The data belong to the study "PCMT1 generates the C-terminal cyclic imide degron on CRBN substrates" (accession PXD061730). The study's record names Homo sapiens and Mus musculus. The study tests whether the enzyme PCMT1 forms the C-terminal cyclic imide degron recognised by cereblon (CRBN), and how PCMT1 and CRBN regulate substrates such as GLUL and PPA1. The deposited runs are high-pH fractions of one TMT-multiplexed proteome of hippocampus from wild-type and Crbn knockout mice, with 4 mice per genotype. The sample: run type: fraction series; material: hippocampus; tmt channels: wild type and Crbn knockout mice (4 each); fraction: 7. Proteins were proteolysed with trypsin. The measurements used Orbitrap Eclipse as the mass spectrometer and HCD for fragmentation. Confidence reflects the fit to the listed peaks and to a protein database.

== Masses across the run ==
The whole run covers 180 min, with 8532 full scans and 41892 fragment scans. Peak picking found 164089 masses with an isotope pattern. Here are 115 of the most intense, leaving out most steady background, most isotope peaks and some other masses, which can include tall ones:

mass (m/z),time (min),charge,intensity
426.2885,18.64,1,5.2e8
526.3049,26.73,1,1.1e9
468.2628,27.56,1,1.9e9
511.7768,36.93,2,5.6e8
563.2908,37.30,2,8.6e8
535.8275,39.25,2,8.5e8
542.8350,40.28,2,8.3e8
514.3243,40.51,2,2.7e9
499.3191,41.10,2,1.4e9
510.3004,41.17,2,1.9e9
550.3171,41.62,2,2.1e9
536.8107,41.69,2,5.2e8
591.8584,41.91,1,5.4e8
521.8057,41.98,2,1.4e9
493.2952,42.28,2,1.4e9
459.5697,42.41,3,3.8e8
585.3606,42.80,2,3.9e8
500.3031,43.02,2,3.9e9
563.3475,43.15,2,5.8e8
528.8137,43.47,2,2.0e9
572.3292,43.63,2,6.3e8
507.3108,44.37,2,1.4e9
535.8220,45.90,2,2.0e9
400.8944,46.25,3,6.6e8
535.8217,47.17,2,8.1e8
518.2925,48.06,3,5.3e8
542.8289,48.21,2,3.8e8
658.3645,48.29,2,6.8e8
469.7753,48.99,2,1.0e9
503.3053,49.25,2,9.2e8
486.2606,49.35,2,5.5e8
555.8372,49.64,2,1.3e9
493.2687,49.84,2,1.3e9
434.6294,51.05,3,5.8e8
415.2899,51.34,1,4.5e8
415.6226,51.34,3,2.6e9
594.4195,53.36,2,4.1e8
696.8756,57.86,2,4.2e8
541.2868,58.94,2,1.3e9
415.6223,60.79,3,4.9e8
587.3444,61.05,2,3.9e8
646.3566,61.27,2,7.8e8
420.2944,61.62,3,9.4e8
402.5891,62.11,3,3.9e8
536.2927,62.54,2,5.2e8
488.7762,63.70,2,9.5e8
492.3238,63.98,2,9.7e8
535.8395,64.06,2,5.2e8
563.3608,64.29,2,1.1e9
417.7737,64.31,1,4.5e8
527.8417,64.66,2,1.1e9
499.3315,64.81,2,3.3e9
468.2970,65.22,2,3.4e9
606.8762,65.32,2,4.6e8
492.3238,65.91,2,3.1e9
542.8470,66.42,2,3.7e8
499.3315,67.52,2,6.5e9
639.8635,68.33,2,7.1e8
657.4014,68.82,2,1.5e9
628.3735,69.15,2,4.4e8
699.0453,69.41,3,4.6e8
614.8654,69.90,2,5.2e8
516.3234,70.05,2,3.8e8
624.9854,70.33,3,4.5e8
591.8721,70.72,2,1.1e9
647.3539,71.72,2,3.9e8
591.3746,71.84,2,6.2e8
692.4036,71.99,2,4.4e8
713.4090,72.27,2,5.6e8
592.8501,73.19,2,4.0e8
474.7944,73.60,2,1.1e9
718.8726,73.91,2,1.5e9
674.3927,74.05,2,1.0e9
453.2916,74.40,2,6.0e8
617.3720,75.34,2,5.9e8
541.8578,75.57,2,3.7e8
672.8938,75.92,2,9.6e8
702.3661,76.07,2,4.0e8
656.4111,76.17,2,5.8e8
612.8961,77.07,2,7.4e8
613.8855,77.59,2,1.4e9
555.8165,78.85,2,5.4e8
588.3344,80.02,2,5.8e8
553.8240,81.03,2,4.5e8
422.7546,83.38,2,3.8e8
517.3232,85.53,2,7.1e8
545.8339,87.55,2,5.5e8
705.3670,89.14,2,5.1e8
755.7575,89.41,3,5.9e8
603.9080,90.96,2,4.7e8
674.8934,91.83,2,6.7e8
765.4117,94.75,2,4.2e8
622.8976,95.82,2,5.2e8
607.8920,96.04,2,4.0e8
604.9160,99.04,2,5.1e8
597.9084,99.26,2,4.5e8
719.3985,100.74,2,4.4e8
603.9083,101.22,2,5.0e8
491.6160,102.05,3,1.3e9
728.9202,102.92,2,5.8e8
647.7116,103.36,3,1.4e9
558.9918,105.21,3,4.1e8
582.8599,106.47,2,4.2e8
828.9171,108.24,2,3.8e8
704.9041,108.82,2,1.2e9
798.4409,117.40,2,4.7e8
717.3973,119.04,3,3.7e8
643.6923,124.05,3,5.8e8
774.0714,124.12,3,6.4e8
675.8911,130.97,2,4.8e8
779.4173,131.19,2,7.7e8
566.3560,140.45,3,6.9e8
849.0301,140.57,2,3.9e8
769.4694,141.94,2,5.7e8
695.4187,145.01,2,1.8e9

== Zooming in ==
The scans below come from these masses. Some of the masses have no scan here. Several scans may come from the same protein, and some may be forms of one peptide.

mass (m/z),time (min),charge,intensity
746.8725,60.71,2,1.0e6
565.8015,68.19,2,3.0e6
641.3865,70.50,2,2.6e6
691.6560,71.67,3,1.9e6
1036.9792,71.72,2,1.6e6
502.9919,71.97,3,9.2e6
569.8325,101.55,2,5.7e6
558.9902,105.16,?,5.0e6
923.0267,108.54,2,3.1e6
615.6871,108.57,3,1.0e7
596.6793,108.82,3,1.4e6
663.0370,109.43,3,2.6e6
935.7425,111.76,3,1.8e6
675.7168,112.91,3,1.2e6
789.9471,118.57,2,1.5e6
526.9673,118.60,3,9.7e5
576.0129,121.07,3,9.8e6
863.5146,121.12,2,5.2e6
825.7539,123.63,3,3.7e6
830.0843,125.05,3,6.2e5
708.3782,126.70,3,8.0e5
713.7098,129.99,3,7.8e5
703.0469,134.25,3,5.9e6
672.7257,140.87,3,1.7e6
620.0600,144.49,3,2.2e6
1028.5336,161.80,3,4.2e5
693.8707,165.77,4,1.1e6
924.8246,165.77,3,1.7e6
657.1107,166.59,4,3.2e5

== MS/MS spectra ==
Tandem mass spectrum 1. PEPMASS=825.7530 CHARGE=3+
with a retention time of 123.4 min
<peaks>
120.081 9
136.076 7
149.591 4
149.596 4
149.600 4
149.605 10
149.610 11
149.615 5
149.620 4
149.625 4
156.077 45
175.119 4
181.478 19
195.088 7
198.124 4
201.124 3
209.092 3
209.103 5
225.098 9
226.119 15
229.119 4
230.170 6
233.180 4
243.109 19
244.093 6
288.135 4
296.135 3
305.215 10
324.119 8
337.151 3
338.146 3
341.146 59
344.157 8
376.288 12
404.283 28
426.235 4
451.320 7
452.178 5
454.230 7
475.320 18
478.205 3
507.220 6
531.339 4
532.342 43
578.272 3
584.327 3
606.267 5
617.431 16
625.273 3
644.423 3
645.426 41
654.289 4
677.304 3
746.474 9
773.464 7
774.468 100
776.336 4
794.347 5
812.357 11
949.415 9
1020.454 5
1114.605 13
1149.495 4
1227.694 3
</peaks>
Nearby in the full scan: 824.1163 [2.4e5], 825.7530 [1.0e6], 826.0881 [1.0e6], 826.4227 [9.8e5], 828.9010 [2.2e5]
Annotation:
156.077,y1 +H
243.109,y2 +S
344.157,y3 +T
507.220,y4 +Y
654.289,y5 +F
812.357,y7 +GT
949.415,y8 +H
1020.454,y9 +A
1149.495,y10 +E
404.283,b1 +[TMTpro]-V
475.320,b2 +A
532.342,b3 +G
645.426,b4 +L
774.468,b5 +E
1114.605,b8 +PQD
1227.694,b9 +L
225.098,y2-H2O
794.347,y7-H2O
376.288,a1
617.431,a4
746.474,a5
195.088,int. HG
198.124,int. PQ-CO
201.124,int. DL-CO
209.103,int. AH
226.119,int. PQ
229.119,int. DL
244.093,int. QD
296.135,int. HGT
338.146,int. EAH
341.146,int. PQD
454.230,int. PQDL
120.081,immonium F
136.076,immonium Y
305.215,tag ion
Peptide: [TMTpro]-VAGLEPQDLVEAHGTFYTSH
Match probability: 0.99

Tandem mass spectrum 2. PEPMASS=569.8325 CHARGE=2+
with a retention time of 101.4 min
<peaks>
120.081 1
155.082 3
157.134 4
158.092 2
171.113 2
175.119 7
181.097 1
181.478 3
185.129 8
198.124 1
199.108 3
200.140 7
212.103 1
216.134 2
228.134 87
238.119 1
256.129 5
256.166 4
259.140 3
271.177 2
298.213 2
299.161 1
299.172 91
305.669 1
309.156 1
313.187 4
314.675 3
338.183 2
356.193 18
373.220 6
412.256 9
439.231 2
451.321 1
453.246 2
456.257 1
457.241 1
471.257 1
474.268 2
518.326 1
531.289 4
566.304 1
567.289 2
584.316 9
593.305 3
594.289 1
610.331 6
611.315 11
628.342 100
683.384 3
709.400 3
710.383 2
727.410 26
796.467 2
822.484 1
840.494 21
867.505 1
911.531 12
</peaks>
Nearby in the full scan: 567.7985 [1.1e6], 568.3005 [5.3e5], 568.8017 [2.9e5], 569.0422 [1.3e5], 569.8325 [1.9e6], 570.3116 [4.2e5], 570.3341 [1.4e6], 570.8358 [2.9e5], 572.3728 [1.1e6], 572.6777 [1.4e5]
Annotation: none
Peptide: no confident match

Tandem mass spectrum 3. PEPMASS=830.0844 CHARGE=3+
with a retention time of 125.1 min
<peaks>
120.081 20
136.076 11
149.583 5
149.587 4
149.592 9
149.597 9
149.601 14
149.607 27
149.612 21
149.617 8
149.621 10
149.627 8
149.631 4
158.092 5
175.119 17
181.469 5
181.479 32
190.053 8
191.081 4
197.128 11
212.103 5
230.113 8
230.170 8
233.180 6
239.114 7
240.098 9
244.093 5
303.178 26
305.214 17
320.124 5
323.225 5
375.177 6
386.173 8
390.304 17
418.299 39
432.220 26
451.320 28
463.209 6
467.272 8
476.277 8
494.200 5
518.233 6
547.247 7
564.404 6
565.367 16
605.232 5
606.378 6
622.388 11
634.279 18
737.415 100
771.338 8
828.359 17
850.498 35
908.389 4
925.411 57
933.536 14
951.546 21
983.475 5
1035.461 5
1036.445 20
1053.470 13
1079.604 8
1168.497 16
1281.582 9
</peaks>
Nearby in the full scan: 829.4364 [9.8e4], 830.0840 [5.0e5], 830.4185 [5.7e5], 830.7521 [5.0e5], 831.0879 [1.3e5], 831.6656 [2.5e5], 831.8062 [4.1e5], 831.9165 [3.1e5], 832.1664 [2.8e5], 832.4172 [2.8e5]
Annotation:
175.119,y1 +R
303.178,y2 +Q
432.220,y3 +E
547.247,y4 +D
634.279,y5 +S
771.338,y6 +H
386.173,y6²⁺
828.359,y7 +G
925.411,y8 +P
463.209,y8²⁺
1053.470,y9 +Q
1168.497,y10 +D
1281.582,y11 +L
418.299,b1 +[TMTpro]-I
565.367,b2 +F
622.388,b3 +G
737.415,b4 +D
850.498,b5 +L
951.546,b6 +T
1079.604,b7 +Q
158.092,y1-NH3
908.389,y8-NH3
1035.461,y9-H2O
1036.445,y9-NH3
518.233,y9-H2O²⁺
933.536,b6-H2O
390.304,a1
212.103,int. TQ-H2O
230.113,int. TQ
244.093,int. DQ
320.124,int. FGD
494.200,int. PGHSD
120.081,immonium F
305.214,tag ion
Peptide: [TMTpro]-IFGDLTQQLDQPGHSDEQR
Match probability: 0.99

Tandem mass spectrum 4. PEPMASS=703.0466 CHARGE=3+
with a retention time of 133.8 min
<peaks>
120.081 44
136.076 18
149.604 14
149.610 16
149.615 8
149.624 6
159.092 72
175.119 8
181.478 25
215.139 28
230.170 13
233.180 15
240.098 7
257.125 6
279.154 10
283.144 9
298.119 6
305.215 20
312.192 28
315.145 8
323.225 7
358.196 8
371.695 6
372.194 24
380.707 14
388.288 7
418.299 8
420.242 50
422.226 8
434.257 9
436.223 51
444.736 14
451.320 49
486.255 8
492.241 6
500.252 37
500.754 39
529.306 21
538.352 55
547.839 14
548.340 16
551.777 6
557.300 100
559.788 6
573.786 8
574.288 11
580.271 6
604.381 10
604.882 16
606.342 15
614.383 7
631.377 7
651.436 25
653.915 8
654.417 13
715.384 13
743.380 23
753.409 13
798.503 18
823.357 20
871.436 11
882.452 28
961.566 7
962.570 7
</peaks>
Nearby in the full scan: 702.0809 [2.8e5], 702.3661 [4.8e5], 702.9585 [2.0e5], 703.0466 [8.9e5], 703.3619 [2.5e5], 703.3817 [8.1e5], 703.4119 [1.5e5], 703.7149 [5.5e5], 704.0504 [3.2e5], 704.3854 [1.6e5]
Annotation:
451.320,y1 +K[TMTpro]
538.352,y2 +S
651.436,y3 +L
798.503,y4 +F
961.566,y5 +Y
420.242,b1 +[TMTpro]-D
557.300,b2 +H
279.154,b2²⁺
743.380,b3 +W
372.194,b3²⁺
871.436,b4 +Q
436.223,b4²⁺
500.252,b5²⁺ +Q
573.786,b6²⁺ +F
529.306,a2
715.384,a3
257.125,int. QQ
315.145,int. WQ
120.081,immonium F
136.076,immonium Y
159.092,immonium W
305.215,tag ion
500.754,b5²⁺ iso1
574.288,b6²⁺ iso1
962.570,y5 iso1
Peptide: [TMTpro]-DHWQQFYFLSK[TMTpro]
Match probability: 0.99

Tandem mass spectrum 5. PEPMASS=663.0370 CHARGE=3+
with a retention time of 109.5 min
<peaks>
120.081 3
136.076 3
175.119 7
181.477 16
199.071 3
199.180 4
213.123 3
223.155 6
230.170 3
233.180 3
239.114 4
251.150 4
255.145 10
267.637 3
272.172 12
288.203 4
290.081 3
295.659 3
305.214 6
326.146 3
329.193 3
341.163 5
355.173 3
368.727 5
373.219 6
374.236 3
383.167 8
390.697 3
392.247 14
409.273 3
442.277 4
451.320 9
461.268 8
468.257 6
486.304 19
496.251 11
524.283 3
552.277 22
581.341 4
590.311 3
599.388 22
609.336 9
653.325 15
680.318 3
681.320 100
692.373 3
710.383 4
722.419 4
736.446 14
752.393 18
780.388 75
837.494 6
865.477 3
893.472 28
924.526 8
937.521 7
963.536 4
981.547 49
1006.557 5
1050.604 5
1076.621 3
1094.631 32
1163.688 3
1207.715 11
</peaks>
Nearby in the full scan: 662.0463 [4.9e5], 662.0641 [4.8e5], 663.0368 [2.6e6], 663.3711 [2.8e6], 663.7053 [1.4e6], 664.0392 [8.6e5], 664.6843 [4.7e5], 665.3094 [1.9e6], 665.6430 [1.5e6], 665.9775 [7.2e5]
Annotation:
175.119,y1 +R
272.172,y2 +P
373.219,y3 +T
486.304,y4 +L
599.388,y5 +I
736.446,y6 +H
368.727,y6²⁺
837.494,y7 +T
924.526,y8 +S
981.547,y9 +G
1094.631,y10 +I
1207.715,y11 +I
392.247,b1 +[TMTpro]-S
552.277,b2 +C[Carbamidomethyl]
681.320,b3 +E
780.388,b4 +V
893.472,b5 +I
1006.557,b6 +I
255.145,y2-NH3
963.536,y9-H2O
1076.621,y10-H2O
524.283,a2
653.325,a3
752.393,a4
865.477,a5
223.155,int. HI-CO
239.114,int. TH
251.150,int. HI
290.081,int. C[Carbamidomethyl]E
326.146,int. STH
383.167,int. GSTH
305.214,tag ion
Peptide: [TMTpro]-SC[Carbamidomethyl]EVIIGSTHILTPR
Match probability: 0.99

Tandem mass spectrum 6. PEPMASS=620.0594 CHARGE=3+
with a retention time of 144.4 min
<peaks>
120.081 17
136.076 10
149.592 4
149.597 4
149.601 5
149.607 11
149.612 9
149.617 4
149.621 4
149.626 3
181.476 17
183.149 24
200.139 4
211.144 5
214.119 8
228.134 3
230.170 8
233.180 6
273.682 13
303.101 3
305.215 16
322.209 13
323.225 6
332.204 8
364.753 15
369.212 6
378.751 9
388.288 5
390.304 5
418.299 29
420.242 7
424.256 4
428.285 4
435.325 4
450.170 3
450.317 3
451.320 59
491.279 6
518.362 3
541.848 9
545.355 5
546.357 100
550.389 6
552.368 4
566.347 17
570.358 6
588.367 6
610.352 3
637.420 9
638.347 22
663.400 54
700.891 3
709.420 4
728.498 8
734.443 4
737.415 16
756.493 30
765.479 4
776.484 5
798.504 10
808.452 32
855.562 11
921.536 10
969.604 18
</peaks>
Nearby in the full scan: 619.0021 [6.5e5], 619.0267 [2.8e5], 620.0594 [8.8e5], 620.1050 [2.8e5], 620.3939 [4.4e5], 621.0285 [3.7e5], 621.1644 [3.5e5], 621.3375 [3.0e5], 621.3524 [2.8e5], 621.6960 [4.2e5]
Annotation:
451.320,y1 +K[TMTpro]
566.347,y2 +D
663.400,y3 +P
332.204,y3²⁺
776.484,y4 +L
418.299,b1 +[TMTpro]-L
546.357,b2 +Q
756.493,b4 +PI
855.562,b5 +V
969.604,b6 +N
390.304,a1
518.362,a2
728.498,a4
183.149,int. PI-CO
200.139,int. NL-CO
211.144,int. PI
214.119,int. VN
228.134,int. NL
424.256,int. PIVN
305.215,tag ion
Peptide: [TMTpro]-LQPIVNLLPDK[TMTpro]
Match probability: 0.99

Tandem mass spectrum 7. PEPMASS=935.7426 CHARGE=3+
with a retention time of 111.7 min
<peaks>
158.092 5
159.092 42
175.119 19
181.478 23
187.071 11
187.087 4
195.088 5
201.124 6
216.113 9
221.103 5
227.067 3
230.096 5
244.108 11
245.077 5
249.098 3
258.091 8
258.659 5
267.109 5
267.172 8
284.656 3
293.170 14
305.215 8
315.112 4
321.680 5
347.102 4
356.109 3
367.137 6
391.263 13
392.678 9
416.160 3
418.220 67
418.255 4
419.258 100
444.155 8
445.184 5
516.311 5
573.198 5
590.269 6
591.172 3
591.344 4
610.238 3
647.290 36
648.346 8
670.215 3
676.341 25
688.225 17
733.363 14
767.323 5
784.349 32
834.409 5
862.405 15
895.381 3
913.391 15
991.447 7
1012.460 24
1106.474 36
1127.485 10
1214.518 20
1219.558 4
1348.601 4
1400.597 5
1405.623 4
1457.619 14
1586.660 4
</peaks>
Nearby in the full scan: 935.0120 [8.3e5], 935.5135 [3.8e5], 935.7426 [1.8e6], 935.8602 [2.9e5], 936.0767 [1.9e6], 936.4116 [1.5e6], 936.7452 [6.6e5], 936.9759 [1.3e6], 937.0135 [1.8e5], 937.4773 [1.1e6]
Annotation:
175.119,y1 +R
418.220,y3 +GW
590.269,y5 +GD
647.290,y6 +G
784.349,y7 +H
392.678,y7²⁺
913.391,y8 +E
1012.460,y9 +V
1127.485,y10 +D
1214.518,y11 +S
1400.597,y12 +W
1457.619,y13 +G
1586.660,y14 +E
419.258,b1 +[TMTpro]-N
516.311,b2 +P
676.341,b3 +C[Carbamidomethyl]
733.363,b4 +G
862.405,b5 +E
991.447,b6 +E
1106.474,b7 +D
1219.558,b8 +L
1348.601,b9 +E
1405.623,b10 +G
158.092,y1-NH3
767.323,y7-NH3
895.381,y8-H2O
391.263,a1
648.346,a3
834.409,a5
187.071,int. GE
195.088,int. HG
216.113,int. GW-CO
227.067,int. ED-H2O
230.096,int. PC[Carbamidomethyl]-CO
244.108,int. GW
245.077,int. ED
249.098,int. EH-H2O
258.091,int. PC[Carbamidomethyl]
267.109,int. EH
315.112,int. PC[Carbamidomethyl]G
347.102,int. C[Carbamidomethyl]GE
367.137,int. HGGD
416.160,int. GDGW
444.155,int. PC[Carbamidomethyl]GE
573.198,int. PC[Carbamidomethyl]GEE
688.225,int. PC[Carbamidomethyl]GEED
159.092,immonium W
305.215,tag ion
Peptide: [TMTpro]-NPC[Carbamidomethyl]GEEDLEGWSDVEHGGDGWR
Match probability: 0.99

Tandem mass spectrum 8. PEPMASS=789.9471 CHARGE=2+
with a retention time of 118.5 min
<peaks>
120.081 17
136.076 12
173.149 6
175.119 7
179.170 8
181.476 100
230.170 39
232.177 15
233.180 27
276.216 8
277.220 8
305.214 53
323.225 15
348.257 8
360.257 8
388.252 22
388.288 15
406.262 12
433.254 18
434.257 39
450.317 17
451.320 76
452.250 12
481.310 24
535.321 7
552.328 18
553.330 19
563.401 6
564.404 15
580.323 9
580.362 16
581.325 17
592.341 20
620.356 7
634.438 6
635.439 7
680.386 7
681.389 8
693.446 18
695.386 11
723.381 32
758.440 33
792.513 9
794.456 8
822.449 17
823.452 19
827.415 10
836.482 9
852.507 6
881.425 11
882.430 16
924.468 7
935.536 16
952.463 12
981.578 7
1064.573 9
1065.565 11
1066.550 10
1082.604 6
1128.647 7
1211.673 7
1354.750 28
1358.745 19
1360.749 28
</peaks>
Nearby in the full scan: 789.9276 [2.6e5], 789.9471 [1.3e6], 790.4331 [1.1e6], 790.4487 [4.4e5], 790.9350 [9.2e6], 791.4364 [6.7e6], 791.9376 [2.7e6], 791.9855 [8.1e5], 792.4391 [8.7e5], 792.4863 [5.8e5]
Annotation:
451.320,y1 +K[TMTpro]
580.362,y2 +E
693.446,y3 +L
792.513,y4 +V
452.250,b1 +[TMTpro]-M[Oxidation]
388.252,y4-NH3²⁺
535.321,b2-CH4SO
592.341,b3-CH4SO
723.381,b4-CH4SO
822.449,b5-CH4SO
935.536,b6-CH4SO
1064.573,b7-CH4SO
120.081,immonium F
305.214,tag ion
Peptide: [TMTpro]-M[Oxidation]FGMVLEK[TMTpro]
Match probability: 0.98

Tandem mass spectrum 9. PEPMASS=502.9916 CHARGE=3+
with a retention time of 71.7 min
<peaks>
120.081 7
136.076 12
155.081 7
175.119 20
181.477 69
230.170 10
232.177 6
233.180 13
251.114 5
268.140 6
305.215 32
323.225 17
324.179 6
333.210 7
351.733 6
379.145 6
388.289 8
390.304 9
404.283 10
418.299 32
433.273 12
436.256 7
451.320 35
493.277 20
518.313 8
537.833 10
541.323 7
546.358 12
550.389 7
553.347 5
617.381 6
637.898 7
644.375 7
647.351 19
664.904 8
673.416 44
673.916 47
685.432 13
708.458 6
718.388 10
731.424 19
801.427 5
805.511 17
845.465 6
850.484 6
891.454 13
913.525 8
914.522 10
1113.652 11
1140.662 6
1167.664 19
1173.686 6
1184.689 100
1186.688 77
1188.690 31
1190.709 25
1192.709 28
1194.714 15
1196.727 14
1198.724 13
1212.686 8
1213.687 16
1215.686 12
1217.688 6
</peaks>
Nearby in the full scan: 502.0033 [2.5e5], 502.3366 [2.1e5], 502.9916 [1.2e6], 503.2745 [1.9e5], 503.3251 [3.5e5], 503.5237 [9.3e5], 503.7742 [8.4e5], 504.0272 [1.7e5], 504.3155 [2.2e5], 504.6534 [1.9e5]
Annotation:
451.320,y1 +K[TMTpro]
550.389,y2 +V
708.458,y4 +GT
805.511,y5 +P
418.299,b1 +[TMTpro]-L
546.358,b2 +Q
351.733,b3²⁺ +R
685.432,b3-NH3
390.304,a1
305.215,tag ion
Peptide: [TMTpro]-LQRPGTVK[TMTpro]
Match probability: 0.90

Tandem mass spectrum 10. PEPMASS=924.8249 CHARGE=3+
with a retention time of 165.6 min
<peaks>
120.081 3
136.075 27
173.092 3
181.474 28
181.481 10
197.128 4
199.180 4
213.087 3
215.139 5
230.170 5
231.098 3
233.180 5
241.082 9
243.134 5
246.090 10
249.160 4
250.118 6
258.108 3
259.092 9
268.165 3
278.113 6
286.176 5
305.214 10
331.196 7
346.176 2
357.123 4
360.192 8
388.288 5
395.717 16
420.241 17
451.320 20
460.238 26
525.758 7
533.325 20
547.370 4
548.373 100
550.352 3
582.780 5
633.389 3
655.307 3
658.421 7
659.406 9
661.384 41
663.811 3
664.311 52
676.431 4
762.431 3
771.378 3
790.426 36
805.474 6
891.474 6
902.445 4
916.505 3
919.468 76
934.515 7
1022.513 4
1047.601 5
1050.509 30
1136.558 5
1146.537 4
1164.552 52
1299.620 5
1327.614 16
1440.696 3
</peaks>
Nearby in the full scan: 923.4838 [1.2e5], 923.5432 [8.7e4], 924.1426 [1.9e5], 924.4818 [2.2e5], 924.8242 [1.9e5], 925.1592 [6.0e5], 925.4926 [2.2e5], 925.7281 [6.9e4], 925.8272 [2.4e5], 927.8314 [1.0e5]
Annotation:
451.320,y1 +K[TMTpro]
548.373,y2 +P
676.431,y3 +Q
805.474,y4 +E
934.515,y5 +E
1047.601,y6 +I
420.241,b1 +[TMTpro]-D
533.325,b2 +L
661.384,b3 +Q
790.426,b4 +E
919.468,b5 +E
1050.509,b6 +M
1164.552,b7 +N
1327.614,b8 +Y
1440.696,b9 +I
658.421,y3-H2O
659.406,y3-NH3
916.505,y5-H2O
902.445,b5-NH3
1146.537,b7-H2O
633.389,a3
762.431,a4
891.474,a5
1022.513,a6
1136.558,a7
1299.620,a8
173.092,int. TA
197.128,int. IT-H2O
215.139,int. IT
231.098,int. EE-CO
241.082,int. EE-H2O
243.134,int. IE
246.090,int. MN
250.118,int. NY-CO
258.108,int. QE
259.092,int. EE
268.165,int. ITA-H2O
278.113,int. NY
286.176,int. ITA
136.075,immonium Y
305.214,tag ion
Peptide: [TMTpro]-DLQEEMNYITAIIEEQPK[TMTpro]
Match probability: 0.99

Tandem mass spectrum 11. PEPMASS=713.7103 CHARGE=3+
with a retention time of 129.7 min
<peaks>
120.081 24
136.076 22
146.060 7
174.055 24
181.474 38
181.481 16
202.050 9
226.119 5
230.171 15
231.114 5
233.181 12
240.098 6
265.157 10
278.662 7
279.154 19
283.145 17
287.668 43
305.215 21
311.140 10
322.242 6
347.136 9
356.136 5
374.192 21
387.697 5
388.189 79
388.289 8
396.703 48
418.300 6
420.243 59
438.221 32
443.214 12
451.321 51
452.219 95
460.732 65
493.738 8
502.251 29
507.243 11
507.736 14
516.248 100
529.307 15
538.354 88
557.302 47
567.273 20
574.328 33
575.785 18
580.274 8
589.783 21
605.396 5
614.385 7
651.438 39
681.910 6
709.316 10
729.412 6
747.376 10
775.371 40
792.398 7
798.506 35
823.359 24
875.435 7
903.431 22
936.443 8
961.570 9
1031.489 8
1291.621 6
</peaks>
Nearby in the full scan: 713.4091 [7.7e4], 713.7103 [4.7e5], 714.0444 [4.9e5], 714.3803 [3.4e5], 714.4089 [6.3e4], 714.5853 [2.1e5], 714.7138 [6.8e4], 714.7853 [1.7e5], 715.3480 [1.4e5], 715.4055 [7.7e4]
Against scan 4, this peptide measures about 31.99 Da heavier. The peaks in common include that scan's b1, b2, b2²⁺, y1, y2, y3, y4 and y5. Moved by the same mass, divided by the ion's charge: that scan's b3 to 775.371, b3²⁺ to 388.189, b4 to 903.431, b4²⁺ to 452.219, b5²⁺ to 516.248.
Annotation:
451.321,y1 +K[TMTpro]
538.354,y2 +S
651.438,y3 +L
798.506,y4 +F
961.570,y5 +Y
420.243,b1 +[TMTpro]-D
557.302,b2 +H
279.154,b2²⁺
775.371,b3 +W[Dioxidation]
388.189,b3²⁺
903.431,b4 +Q
452.219,b4²⁺
1031.489,b5 +Q
516.248,b5²⁺
589.783,b6²⁺ +F
443.214,b4-H2O²⁺
507.243,b5-H2O²⁺
507.736,b5-NH3²⁺
529.307,a2
747.376,a3
875.435,a4
283.145,int. FY-CO
311.140,int. FY
347.136,int. W[Dioxidation]Q
356.136,int. HW[Dioxidation]
120.081,immonium F
136.076,immonium Y
305.215,tag ion
Peptide: [TMTpro]-DHW[Dioxidation]QQFYFLSK[TMTpro]
Match probability: 0.90

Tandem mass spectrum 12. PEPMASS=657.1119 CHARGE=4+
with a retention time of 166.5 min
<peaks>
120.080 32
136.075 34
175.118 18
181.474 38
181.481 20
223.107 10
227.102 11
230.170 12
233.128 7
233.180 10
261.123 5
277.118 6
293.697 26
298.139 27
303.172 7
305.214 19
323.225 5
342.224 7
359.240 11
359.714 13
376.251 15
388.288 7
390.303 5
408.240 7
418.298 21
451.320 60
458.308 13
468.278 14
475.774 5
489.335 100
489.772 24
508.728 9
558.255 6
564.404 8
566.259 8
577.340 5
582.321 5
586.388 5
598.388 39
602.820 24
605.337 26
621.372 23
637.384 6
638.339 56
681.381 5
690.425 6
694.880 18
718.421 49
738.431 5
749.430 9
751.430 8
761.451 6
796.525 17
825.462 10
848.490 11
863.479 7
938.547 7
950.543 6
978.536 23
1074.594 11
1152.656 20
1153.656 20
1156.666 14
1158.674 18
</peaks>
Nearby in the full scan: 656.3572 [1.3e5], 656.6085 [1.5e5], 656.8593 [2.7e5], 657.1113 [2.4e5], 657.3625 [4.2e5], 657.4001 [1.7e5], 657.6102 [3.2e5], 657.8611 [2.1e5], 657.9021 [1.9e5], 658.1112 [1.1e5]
Annotation:
451.320,y1 +K[TMTpro]
598.388,y2 +F
761.451,y3 +Y
848.490,y4 +S
468.278,b1 +[TMTpro]-Y
605.337,b2 +H
303.172,b2²⁺
718.421,b3 +L
359.714,b3²⁺
408.240,b4²⁺ +P
978.536,b5 +Y
489.772,b5²⁺
602.820,b7²⁺ +PE
638.339,b8²⁺ +A
694.880,b9²⁺ +I
577.340,a2
690.425,a3
950.543,a5
227.102,int. PE
233.128,int. PY-CO
261.123,int. PY
277.118,int. FE
298.139,int. PEA
558.255,int. PYPEA
120.080,immonium F
136.075,immonium Y
305.214,tag ion
Peptide: [TMTpro]-YHLPYPEAIFEISYFK[TMTpro]
Match probability: 0.99
Another precursor seems to contribute: [TMTpro]-ALSTGEK[TMTpro], 2+, precursor 657.40. Ions: b2 489.335, y3 637.384, y4 738.431, y5 825.462, b6 863.479, y6 938.547

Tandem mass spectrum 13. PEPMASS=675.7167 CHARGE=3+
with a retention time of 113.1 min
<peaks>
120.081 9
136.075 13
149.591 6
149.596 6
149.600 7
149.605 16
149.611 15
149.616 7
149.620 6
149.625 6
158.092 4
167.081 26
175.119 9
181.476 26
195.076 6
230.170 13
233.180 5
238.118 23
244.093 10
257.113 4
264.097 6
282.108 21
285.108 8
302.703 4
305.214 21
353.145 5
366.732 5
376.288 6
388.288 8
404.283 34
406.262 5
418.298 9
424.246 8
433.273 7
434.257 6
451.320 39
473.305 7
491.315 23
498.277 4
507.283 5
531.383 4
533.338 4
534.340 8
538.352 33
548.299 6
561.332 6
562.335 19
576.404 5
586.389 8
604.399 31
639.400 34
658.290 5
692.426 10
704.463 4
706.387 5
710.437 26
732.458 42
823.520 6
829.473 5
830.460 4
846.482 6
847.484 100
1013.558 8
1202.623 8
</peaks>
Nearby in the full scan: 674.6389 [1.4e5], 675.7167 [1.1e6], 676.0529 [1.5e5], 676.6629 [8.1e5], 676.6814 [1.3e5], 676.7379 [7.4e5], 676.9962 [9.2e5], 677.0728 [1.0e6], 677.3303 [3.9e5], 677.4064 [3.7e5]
Annotation: none
Peptide: not identified

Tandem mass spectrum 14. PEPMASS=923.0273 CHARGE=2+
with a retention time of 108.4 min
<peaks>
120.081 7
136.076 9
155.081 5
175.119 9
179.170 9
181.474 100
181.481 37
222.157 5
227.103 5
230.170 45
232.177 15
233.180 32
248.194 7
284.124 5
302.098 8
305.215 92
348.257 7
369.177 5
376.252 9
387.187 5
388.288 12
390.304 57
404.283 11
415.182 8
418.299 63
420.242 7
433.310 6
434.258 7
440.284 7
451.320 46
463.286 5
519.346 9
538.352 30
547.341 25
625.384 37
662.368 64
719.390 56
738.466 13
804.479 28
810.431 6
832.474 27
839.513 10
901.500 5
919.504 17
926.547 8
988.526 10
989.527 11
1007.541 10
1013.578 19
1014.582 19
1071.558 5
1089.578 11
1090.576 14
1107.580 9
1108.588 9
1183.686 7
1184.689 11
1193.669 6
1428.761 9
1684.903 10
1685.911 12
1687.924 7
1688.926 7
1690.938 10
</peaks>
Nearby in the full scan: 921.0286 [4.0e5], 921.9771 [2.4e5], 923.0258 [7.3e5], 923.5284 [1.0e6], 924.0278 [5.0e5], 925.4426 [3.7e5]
Annotation:
451.320,y1 +K[TMTpro]
538.352,y2 +S
625.384,y3 +S
738.466,y4 +L
839.513,y5 +T
926.547,y6 +S
1013.578,y7 +S
1183.686,y9 +GI
418.299,b1 +[TMTpro]-I
547.341,b2 +E
662.368,b3 +D
719.390,b4 +G
832.474,b5 +I
919.504,b6 +S
1107.580,b8 +ST
433.310,y1-H2O
901.500,b6-H2O
988.526,b7-H2O
1089.578,b8-H2O
390.304,a1
519.346,a2
804.479,a5
302.098,int. EDG
415.182,int. EDGI
305.215,tag ion
989.527,b7-H2O iso1
1014.582,y7 iso1
1090.576,b8-H2O iso1
1108.588,b8 iso1
Peptide: [TMTpro]-IEDGISSTLSSK[TMTpro]
Match probability: 0.99

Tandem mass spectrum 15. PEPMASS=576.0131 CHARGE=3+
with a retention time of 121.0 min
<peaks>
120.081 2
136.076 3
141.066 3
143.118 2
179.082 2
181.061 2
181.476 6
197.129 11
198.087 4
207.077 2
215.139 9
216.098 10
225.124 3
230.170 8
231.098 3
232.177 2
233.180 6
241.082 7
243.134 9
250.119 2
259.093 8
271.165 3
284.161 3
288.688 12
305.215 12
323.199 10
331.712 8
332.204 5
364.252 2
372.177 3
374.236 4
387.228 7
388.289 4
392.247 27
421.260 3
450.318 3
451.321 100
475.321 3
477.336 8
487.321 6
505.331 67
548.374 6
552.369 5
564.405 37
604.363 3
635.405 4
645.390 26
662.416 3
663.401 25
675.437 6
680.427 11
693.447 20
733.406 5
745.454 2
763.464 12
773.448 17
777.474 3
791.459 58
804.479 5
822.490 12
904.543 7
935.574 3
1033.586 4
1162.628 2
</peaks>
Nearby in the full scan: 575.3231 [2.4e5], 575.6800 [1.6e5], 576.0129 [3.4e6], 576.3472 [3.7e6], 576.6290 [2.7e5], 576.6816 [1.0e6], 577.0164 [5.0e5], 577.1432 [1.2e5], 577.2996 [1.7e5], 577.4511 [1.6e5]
Annotation:
451.321,y1 +K[TMTpro]
564.405,y2 +I
693.447,y3 +E
822.490,y4 +E
935.574,y5 +L
392.247,b1 +[TMTpro]-S
505.331,b2 +L
663.401,b4 +AS
791.459,b5 +Q
904.543,b6 +L
1033.586,b7 +E
1162.628,b8 +E
675.437,y3-H2O
804.479,y4-H2O
487.321,b2-H2O
645.390,b4-H2O
773.448,b5-H2O
364.252,a1
477.336,a2
548.374,a3
635.405,a4
763.464,a5
198.087,int. SQ-H2O
215.139,int. LE-CO
216.098,int. SQ
225.124,int. LE-H2O
231.098,int. EE-CO
241.082,int. EE-H2O
243.134,int. LE
259.093,int. EE
372.177,int. LEE
305.215,tag ion
Peptide: [TMTpro]-SLASQLEEIK[TMTpro]
Match probability: 0.99

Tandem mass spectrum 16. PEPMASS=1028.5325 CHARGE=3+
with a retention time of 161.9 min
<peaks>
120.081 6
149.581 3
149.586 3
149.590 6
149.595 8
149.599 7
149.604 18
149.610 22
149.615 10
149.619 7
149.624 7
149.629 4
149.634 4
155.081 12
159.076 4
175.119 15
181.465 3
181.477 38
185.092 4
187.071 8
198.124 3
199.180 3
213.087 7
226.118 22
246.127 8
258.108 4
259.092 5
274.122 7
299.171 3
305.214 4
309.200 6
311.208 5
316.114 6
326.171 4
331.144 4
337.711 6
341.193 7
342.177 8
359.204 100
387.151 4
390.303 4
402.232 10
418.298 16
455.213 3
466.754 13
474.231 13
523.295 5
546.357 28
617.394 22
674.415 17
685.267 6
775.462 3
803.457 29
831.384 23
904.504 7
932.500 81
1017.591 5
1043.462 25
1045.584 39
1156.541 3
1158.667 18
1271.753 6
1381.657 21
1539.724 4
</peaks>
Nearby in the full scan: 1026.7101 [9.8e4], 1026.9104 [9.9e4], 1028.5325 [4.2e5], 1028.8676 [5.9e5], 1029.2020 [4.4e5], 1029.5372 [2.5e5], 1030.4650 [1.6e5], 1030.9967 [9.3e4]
Annotation:
175.119,y1 +R
359.204,y3 +PS
474.231,y4 +D
831.384,y7 +LED
1043.462,y9 +PD
1156.541,y10 +I
1381.657,y13 +PGA
1539.724,y15 +GT
418.298,b1 +[TMTpro]-L
546.357,b2 +Q
617.394,b3 +A
674.415,b4 +G
803.457,b5 +E
932.500,b6 +E
1045.584,b7 +L
1158.667,b8 +L
1271.753,b9 +L
341.193,y3-H2O
342.177,y3-NH3
390.303,a1
775.462,a5
904.504,a6
1017.591,a7
155.081,int. PG
159.076,int. GT
185.092,int. PS
187.071,int. GE
213.087,int. PD
226.118,int. PGA
246.127,int. LC[Carbamidomethyl]-CO
258.108,int. AGE
259.092,int. EE
274.122,int. LC[Carbamidomethyl]
316.114,int. GEE
326.171,int. IPD
331.144,int. C[Carbamidomethyl]LG
387.151,int. AGEE
455.213,int. PDLE
685.267,int. PDLEDD
305.214,tag ion
Peptide: [TMTpro]-LQAGEELLLC[Carbamidomethyl]LGTPGAIPDLEDDPSR
Match probability: 0.99

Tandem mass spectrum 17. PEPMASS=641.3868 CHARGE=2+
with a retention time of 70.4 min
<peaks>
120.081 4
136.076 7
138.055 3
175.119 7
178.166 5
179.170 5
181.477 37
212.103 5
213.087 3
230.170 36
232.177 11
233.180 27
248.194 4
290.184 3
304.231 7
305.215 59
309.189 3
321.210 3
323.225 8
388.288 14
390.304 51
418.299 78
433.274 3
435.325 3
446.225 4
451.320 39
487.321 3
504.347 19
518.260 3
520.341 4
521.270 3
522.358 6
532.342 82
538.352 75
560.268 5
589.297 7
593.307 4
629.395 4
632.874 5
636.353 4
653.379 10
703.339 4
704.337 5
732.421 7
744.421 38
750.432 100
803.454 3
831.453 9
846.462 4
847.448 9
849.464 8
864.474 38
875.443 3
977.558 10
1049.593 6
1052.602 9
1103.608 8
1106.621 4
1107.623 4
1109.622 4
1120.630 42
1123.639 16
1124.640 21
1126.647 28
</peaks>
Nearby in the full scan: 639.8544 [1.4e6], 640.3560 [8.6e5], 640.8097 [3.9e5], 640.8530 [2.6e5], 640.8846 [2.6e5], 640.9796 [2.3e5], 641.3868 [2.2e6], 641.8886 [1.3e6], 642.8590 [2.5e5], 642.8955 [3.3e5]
Annotation:
451.320,y1 +K[TMTpro]
538.352,y2 +S
653.379,y3 +D
750.432,y4 +P
532.342,b3 +[TMTpro]-GVA
629.395,b4 +P
744.421,b5 +D
831.453,b6 +S
520.341,y2-H2O
636.353,y3-NH3
732.421,y4-H2O
803.454,y5-H2O
504.347,a3
632.874,precursor-NH3²⁺
305.215,tag ion
Peptide: [TMTpro]-GVAPDSK[TMTpro]
Match probability: 0.40
Runners-up: anything else (0.60)

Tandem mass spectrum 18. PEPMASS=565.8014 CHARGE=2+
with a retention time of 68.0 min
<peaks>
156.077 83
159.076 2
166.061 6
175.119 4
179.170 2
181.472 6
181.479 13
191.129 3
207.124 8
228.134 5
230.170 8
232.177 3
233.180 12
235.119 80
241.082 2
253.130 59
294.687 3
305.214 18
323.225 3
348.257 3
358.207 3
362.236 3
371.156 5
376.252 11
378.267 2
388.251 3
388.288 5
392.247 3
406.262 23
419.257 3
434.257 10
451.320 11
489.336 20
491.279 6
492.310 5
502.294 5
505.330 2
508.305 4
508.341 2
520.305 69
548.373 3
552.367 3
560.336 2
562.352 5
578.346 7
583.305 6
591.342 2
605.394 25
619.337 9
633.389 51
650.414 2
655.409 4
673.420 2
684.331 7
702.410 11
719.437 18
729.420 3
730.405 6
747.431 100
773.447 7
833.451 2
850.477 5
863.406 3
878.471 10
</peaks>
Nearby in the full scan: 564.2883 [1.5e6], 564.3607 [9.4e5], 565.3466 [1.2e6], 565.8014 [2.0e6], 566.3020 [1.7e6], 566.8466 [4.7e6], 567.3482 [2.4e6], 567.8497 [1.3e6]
Annotation:
156.077,y1 +H
253.130,y2 +P
406.262,b1 +[TMTpro]-T
520.305,b2 +N
633.389,b3 +L
747.431,b4 +N
878.471,b5 +M
235.119,y2-H2O
502.294,b2-H2O
729.420,b4-H2O
730.405,b4-NH3
378.267,a1
492.310,a2
605.394,a3
719.437,a4
850.477,a5
228.134,int. NL
305.214,tag ion
Peptide: [TMTpro]-TNLNMPH
Match probability: 0.98

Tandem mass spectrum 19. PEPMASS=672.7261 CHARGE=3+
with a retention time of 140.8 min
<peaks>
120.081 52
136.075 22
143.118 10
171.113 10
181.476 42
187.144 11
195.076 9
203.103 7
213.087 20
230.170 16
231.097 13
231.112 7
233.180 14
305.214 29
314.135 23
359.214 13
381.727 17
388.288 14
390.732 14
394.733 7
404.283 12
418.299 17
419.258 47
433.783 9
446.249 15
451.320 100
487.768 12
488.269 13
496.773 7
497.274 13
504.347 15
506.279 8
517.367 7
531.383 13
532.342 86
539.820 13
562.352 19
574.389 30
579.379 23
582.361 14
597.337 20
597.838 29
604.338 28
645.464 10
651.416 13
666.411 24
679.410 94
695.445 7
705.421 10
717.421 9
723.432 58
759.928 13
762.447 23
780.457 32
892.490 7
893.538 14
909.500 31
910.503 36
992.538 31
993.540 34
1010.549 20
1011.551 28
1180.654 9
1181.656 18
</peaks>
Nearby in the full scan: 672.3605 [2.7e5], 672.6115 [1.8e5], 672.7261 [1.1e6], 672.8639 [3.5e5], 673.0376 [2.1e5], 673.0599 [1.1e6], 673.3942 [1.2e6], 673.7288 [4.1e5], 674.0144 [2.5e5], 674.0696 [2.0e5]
Annotation:
451.320,y1 +K[TMTpro]
579.379,y2 +Q
666.411,y3 +S
723.432,y4 +G
893.538,y6 +GL
419.258,b1 +[TMTpro]-N
532.342,b2 +L
679.410,b3 +F
780.457,b4 +T
909.500,b5 +Q[Deamidated]
1010.549,b6 +T
1180.654,b8 +LG
562.352,y2-NH3
705.421,y4-H2O
762.447,b4-H2O
992.538,b6-H2O
504.347,a2
651.416,a3
143.118,int. LG-CO
171.113,int. LG
203.103,int. TQ[Deamidated]-CO
213.087,int. TQ[Deamidated]-H2O
231.097,int. TQ[Deamidated]
120.081,immonium F
305.214,tag ion
910.503,b5 iso1
993.540,b6-H2O iso1
Peptide: [TMTpro]-NLFTQ[Deamidated]TLGLGSQK[TMTpro]
Match probability: 0.99

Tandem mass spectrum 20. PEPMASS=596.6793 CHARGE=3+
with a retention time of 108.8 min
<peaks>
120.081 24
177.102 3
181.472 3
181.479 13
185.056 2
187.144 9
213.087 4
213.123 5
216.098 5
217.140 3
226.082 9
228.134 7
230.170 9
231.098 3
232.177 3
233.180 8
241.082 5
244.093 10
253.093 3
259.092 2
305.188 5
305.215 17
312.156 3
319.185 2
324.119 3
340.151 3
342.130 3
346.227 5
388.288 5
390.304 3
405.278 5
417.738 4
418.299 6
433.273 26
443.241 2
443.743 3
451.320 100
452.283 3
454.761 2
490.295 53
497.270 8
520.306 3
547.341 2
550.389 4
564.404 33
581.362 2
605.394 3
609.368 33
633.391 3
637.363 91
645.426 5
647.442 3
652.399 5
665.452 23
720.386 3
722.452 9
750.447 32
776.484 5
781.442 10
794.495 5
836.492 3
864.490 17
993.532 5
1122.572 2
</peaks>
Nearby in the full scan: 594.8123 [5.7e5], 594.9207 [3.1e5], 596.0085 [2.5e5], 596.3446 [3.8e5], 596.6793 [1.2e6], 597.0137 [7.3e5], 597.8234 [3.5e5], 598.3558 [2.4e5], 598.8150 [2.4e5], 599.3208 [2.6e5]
Annotation:
451.320,y1 +K[TMTpro]
564.404,y2 +L
665.452,y3 +T
794.495,y4 +E
433.273,b1 +[TMTpro]-Q
490.295,b2 +G
637.363,b3 +F
750.447,b4 +L
864.490,b5 +N
993.532,b6 +E
1122.572,b7 +E
647.442,y3-H2O
776.484,y4-H2O
405.278,a1
609.368,a3
722.452,a4
836.492,a5
213.087,int. ET-H2O
216.098,int. NE-CO
226.082,int. NE-H2O
228.134,int. LN
231.098,int. ET
241.082,int. EE-H2O
244.093,int. NE
259.092,int. EE
120.081,immonium F
305.215,tag ion
Peptide: [TMTpro]-QGFLNEETLK[TMTpro] isolated at M+1
Match probability: 0.99

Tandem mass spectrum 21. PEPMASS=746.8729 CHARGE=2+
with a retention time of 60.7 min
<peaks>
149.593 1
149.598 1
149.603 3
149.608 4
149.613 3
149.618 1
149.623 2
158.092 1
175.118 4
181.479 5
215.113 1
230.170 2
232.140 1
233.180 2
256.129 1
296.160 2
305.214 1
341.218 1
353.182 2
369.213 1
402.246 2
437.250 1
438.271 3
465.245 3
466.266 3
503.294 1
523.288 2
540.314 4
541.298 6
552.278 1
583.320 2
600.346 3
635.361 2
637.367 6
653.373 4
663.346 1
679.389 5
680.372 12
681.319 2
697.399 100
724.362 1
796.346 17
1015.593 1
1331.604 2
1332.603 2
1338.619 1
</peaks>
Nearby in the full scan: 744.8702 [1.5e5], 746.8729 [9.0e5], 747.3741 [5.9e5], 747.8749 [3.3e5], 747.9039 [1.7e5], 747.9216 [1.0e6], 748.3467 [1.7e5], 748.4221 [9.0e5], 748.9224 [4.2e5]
Annotation:
175.118,y1 +R
232.140,y2 +G
402.246,y4 +GI
503.294,y5 +T
600.346,y6 +P
697.399,y7 +P
465.245,b1 +[TMTpro]-C[Carbamidomethyl]
552.278,b2 +S
681.319,b3 +E
796.346,b4 +D
158.092,y1-NH3
215.113,y2-NH3
583.320,y6-NH3
679.389,y7-H2O
680.372,y7-NH3
437.250,a1
256.129,int. PTG
296.160,int. PPT
353.182,int. PPTG
369.213,int. PTGI
466.266,int. PPTGI
523.288,int. PPTGIG
305.214,tag ion
Peptide: [TMTpro]-C[Carbamidomethyl]SEDPPTGIGR
Match probability: 0.99

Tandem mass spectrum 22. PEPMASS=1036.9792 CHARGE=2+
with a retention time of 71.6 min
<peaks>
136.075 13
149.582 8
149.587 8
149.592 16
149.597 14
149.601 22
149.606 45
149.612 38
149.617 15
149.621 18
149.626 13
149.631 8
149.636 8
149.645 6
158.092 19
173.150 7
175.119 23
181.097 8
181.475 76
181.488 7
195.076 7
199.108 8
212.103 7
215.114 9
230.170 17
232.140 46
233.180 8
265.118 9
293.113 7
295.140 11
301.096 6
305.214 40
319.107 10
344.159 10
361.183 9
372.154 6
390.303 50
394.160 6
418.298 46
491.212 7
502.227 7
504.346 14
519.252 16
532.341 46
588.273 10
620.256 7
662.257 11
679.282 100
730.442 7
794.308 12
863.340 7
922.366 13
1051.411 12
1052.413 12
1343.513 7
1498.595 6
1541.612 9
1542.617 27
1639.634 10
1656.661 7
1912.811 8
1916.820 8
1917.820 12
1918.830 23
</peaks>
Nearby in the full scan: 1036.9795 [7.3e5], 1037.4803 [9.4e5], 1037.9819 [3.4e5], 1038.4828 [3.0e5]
Annotation:
175.119,y1 +R
232.140,y2 +G
361.183,y3 +E
519.252,y5 +GT
679.282,y6 +C[Carbamidomethyl]
794.308,y7 +D
922.366,y8 +Q
1051.411,y9 +E
1343.513,y11 +YE
1541.612,y13 +PT
418.298,b1 +[TMTpro]-L
532.341,b2 +N
730.442,b4 +PT
158.092,y1-NH3
215.114,y2-NH3
344.159,y3-NH3
502.227,y5-NH3
662.257,y6-NH3
390.303,a1
504.346,a2
181.097,int. PT-H2O
199.108,int. PT
212.103,int. NP
265.118,int. TY
293.113,int. YE
301.096,int. C[Carbamidomethyl]GT-H2O
319.107,int. C[Carbamidomethyl]GT
394.160,int. TYE
491.212,int. PTYE
620.256,int. PTYEE
136.075,immonium Y
305.214,tag ion
1052.413,y9 iso1
Peptide: [TMTpro]-LNPTYEEQDC[Carbamidomethyl]GTEGR
Match probability: 0.99

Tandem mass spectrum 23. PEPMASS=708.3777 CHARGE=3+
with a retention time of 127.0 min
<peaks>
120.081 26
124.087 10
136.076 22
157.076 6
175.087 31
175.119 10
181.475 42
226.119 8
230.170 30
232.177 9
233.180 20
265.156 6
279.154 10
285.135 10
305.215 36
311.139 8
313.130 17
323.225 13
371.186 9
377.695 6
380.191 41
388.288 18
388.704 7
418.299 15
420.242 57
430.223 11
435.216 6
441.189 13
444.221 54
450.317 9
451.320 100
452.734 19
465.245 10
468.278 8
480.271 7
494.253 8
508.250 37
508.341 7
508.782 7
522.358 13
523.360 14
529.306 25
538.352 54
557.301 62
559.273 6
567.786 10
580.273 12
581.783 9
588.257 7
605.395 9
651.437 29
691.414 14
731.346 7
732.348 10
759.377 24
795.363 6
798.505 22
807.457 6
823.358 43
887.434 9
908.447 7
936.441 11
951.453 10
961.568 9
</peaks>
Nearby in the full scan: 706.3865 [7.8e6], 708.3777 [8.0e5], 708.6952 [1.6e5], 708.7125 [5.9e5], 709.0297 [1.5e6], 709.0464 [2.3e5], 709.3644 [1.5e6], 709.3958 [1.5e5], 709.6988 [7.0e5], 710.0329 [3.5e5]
Against scan 4, the neutral mass is about 15.99 Da heavier. The peaks in common include that scan's b1, b2, b2²⁺, y1, y2, y3, y4 and y5. Moved by the same mass, divided by the ion's charge: scan 4's b3 to 759.377, b3²⁺ to 380.191, b4 to 887.434, b4²⁺ to 444.221, b5²⁺ to 508.250.
Annotation:
451.320,y1 +K[TMTpro]
538.352,y2 +S
651.437,y3 +L
798.505,y4 +F
961.568,y5 +Y
420.242,b1 +[TMTpro]-D
557.301,b2 +H
279.154,b2²⁺
759.377,b3 +W[Oxidation]
380.191,b3²⁺
887.434,b4 +Q
444.221,b4²⁺
508.250,b5²⁺ +Q
581.783,b6²⁺ +F
371.186,b3-H2O²⁺
435.216,b4-H2O²⁺
529.306,a2
311.139,int. FY
120.081,immonium F
136.076,immonium Y
305.215,tag ion
Peptide: [TMTpro]-DHW[Oxidation]QQFYFLSK[TMTpro]
Match probability: 0.90

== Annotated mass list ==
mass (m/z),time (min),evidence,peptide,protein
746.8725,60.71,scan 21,[TMTpro]-C[Carbamidomethyl]SEDPPTGIGR,Luzp1
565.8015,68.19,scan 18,[TMTpro]-TNLNMPH,Ubash3b
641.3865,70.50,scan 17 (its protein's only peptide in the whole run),[TMTpro]-GVAPDSK[TMTpro] (only a guess),"TOGARAM2, if the peptide is right (rests on one peptide)"
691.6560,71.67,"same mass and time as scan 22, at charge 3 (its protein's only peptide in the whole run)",[TMTpro]-LNPTYEEQDC[Carbamidomethyl]GTEGR,Sh2d5 (rests on one peptide)
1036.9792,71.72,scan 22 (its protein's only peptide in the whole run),[TMTpro]-LNPTYEEQDC[Carbamidomethyl]GTEGR,Sh2d5 (rests on one peptide)
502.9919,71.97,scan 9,[TMTpro]-LQRPGTVK[TMTpro],Ubash3b
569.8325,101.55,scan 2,unknown,-
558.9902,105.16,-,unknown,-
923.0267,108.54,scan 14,[TMTpro]-IEDGISSTLSSK[TMTpro],Luzp1
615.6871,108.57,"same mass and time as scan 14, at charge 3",[TMTpro]-IEDGISSTLSSK[TMTpro],Luzp1
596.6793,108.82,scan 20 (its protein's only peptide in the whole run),[TMTpro]-QGFLNEETLK[TMTpro] isolated at M+1,Krit1 (rests on one peptide)
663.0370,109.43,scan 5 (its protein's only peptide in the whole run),[TMTpro]-SC[Carbamidomethyl]EVIIGSTHILTPR,Stxbp3 (rests on one peptide)
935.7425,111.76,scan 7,[TMTpro]-NPC[Carbamidomethyl]GEEDLEGWSDVEHGGDGWR,Fbxo2
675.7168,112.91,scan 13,unknown,-
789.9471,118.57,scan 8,[TMTpro]-M[Oxidation]FGMVLEK[TMTpro],Cse1l
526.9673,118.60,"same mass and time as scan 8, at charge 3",[TMTpro]-M[Oxidation]FGMVLEK[TMTpro],Cse1l
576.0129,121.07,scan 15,[TMTpro]-SLASQLEEIK[TMTpro],Luzp1
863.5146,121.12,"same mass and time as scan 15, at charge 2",[TMTpro]-SLASQLEEIK[TMTpro],Luzp1
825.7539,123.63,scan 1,[TMTpro]-VAGLEPQDLVEAHGTFYTSH,Sirt2
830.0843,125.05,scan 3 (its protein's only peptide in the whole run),[TMTpro]-IFGDLTQQLDQPGHSDEQR,Bin3 (rests on one peptide)
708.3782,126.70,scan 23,[TMTpro]-DHW[Oxidation]QQFYFLSK[TMTpro],Fbxo2
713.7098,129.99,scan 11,[TMTpro]-DHW[Dioxidation]QQFYFLSK[TMTpro],Fbxo2
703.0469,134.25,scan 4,[TMTpro]-DHWQQFYFLSK[TMTpro],Fbxo2
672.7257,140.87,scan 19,[TMTpro]-NLFTQ[Deamidated]TLGLGSQK[TMTpro],Sirt2
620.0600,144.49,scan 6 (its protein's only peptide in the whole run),[TMTpro]-LQPIVNLLPDK[TMTpro],Rmc1 (rests on one peptide)
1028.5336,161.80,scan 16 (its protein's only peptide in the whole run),[TMTpro]-LQAGEELLLC[Carbamidomethyl]LGTPGAIPDLEDDPSR,Clasp2 (or a close relative) (rests on one peptide)
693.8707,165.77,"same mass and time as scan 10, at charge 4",[TMTpro]-DLQEEMNYITAIIEEQPK[TMTpro],Fnta
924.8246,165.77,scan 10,[TMTpro]-DLQEEMNYITAIIEEQPK[TMTpro],Fnta
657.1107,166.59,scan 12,[TMTpro]-YHLPYPEAIFEISYFK[TMTpro],Sirt2

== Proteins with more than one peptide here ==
- Scans 1, 12 and 19: 3 peptides of NAD-dependent protein deacetylase sirtuin-2 (Sirt2, Q8VDQ8). These scans cover residues 43-55, 110-125 and 175-194 of its 389 residues.
- Scans 4, 7, 11 and 23: 2 peptides of F-box only protein 2 (Fbxo2, Q80UW2). These scans cover residues 112-122 and 130-151 of its 297 residues.
- Scans 9 and 18: 2 peptides of Ubiquitin-associated and SH3 domain-containing protein B (Ubash3b, Q8BGG7). These scans cover residues 18-25 and 406-412 of its 638 residues.
- Scans 14, 15 and 21: 3 peptides of Leucine zipper protein 1 (Luzp1, Q8R4U7). These scans cover residues 243-254, 336-345 and 928-938 of its 1068 residues.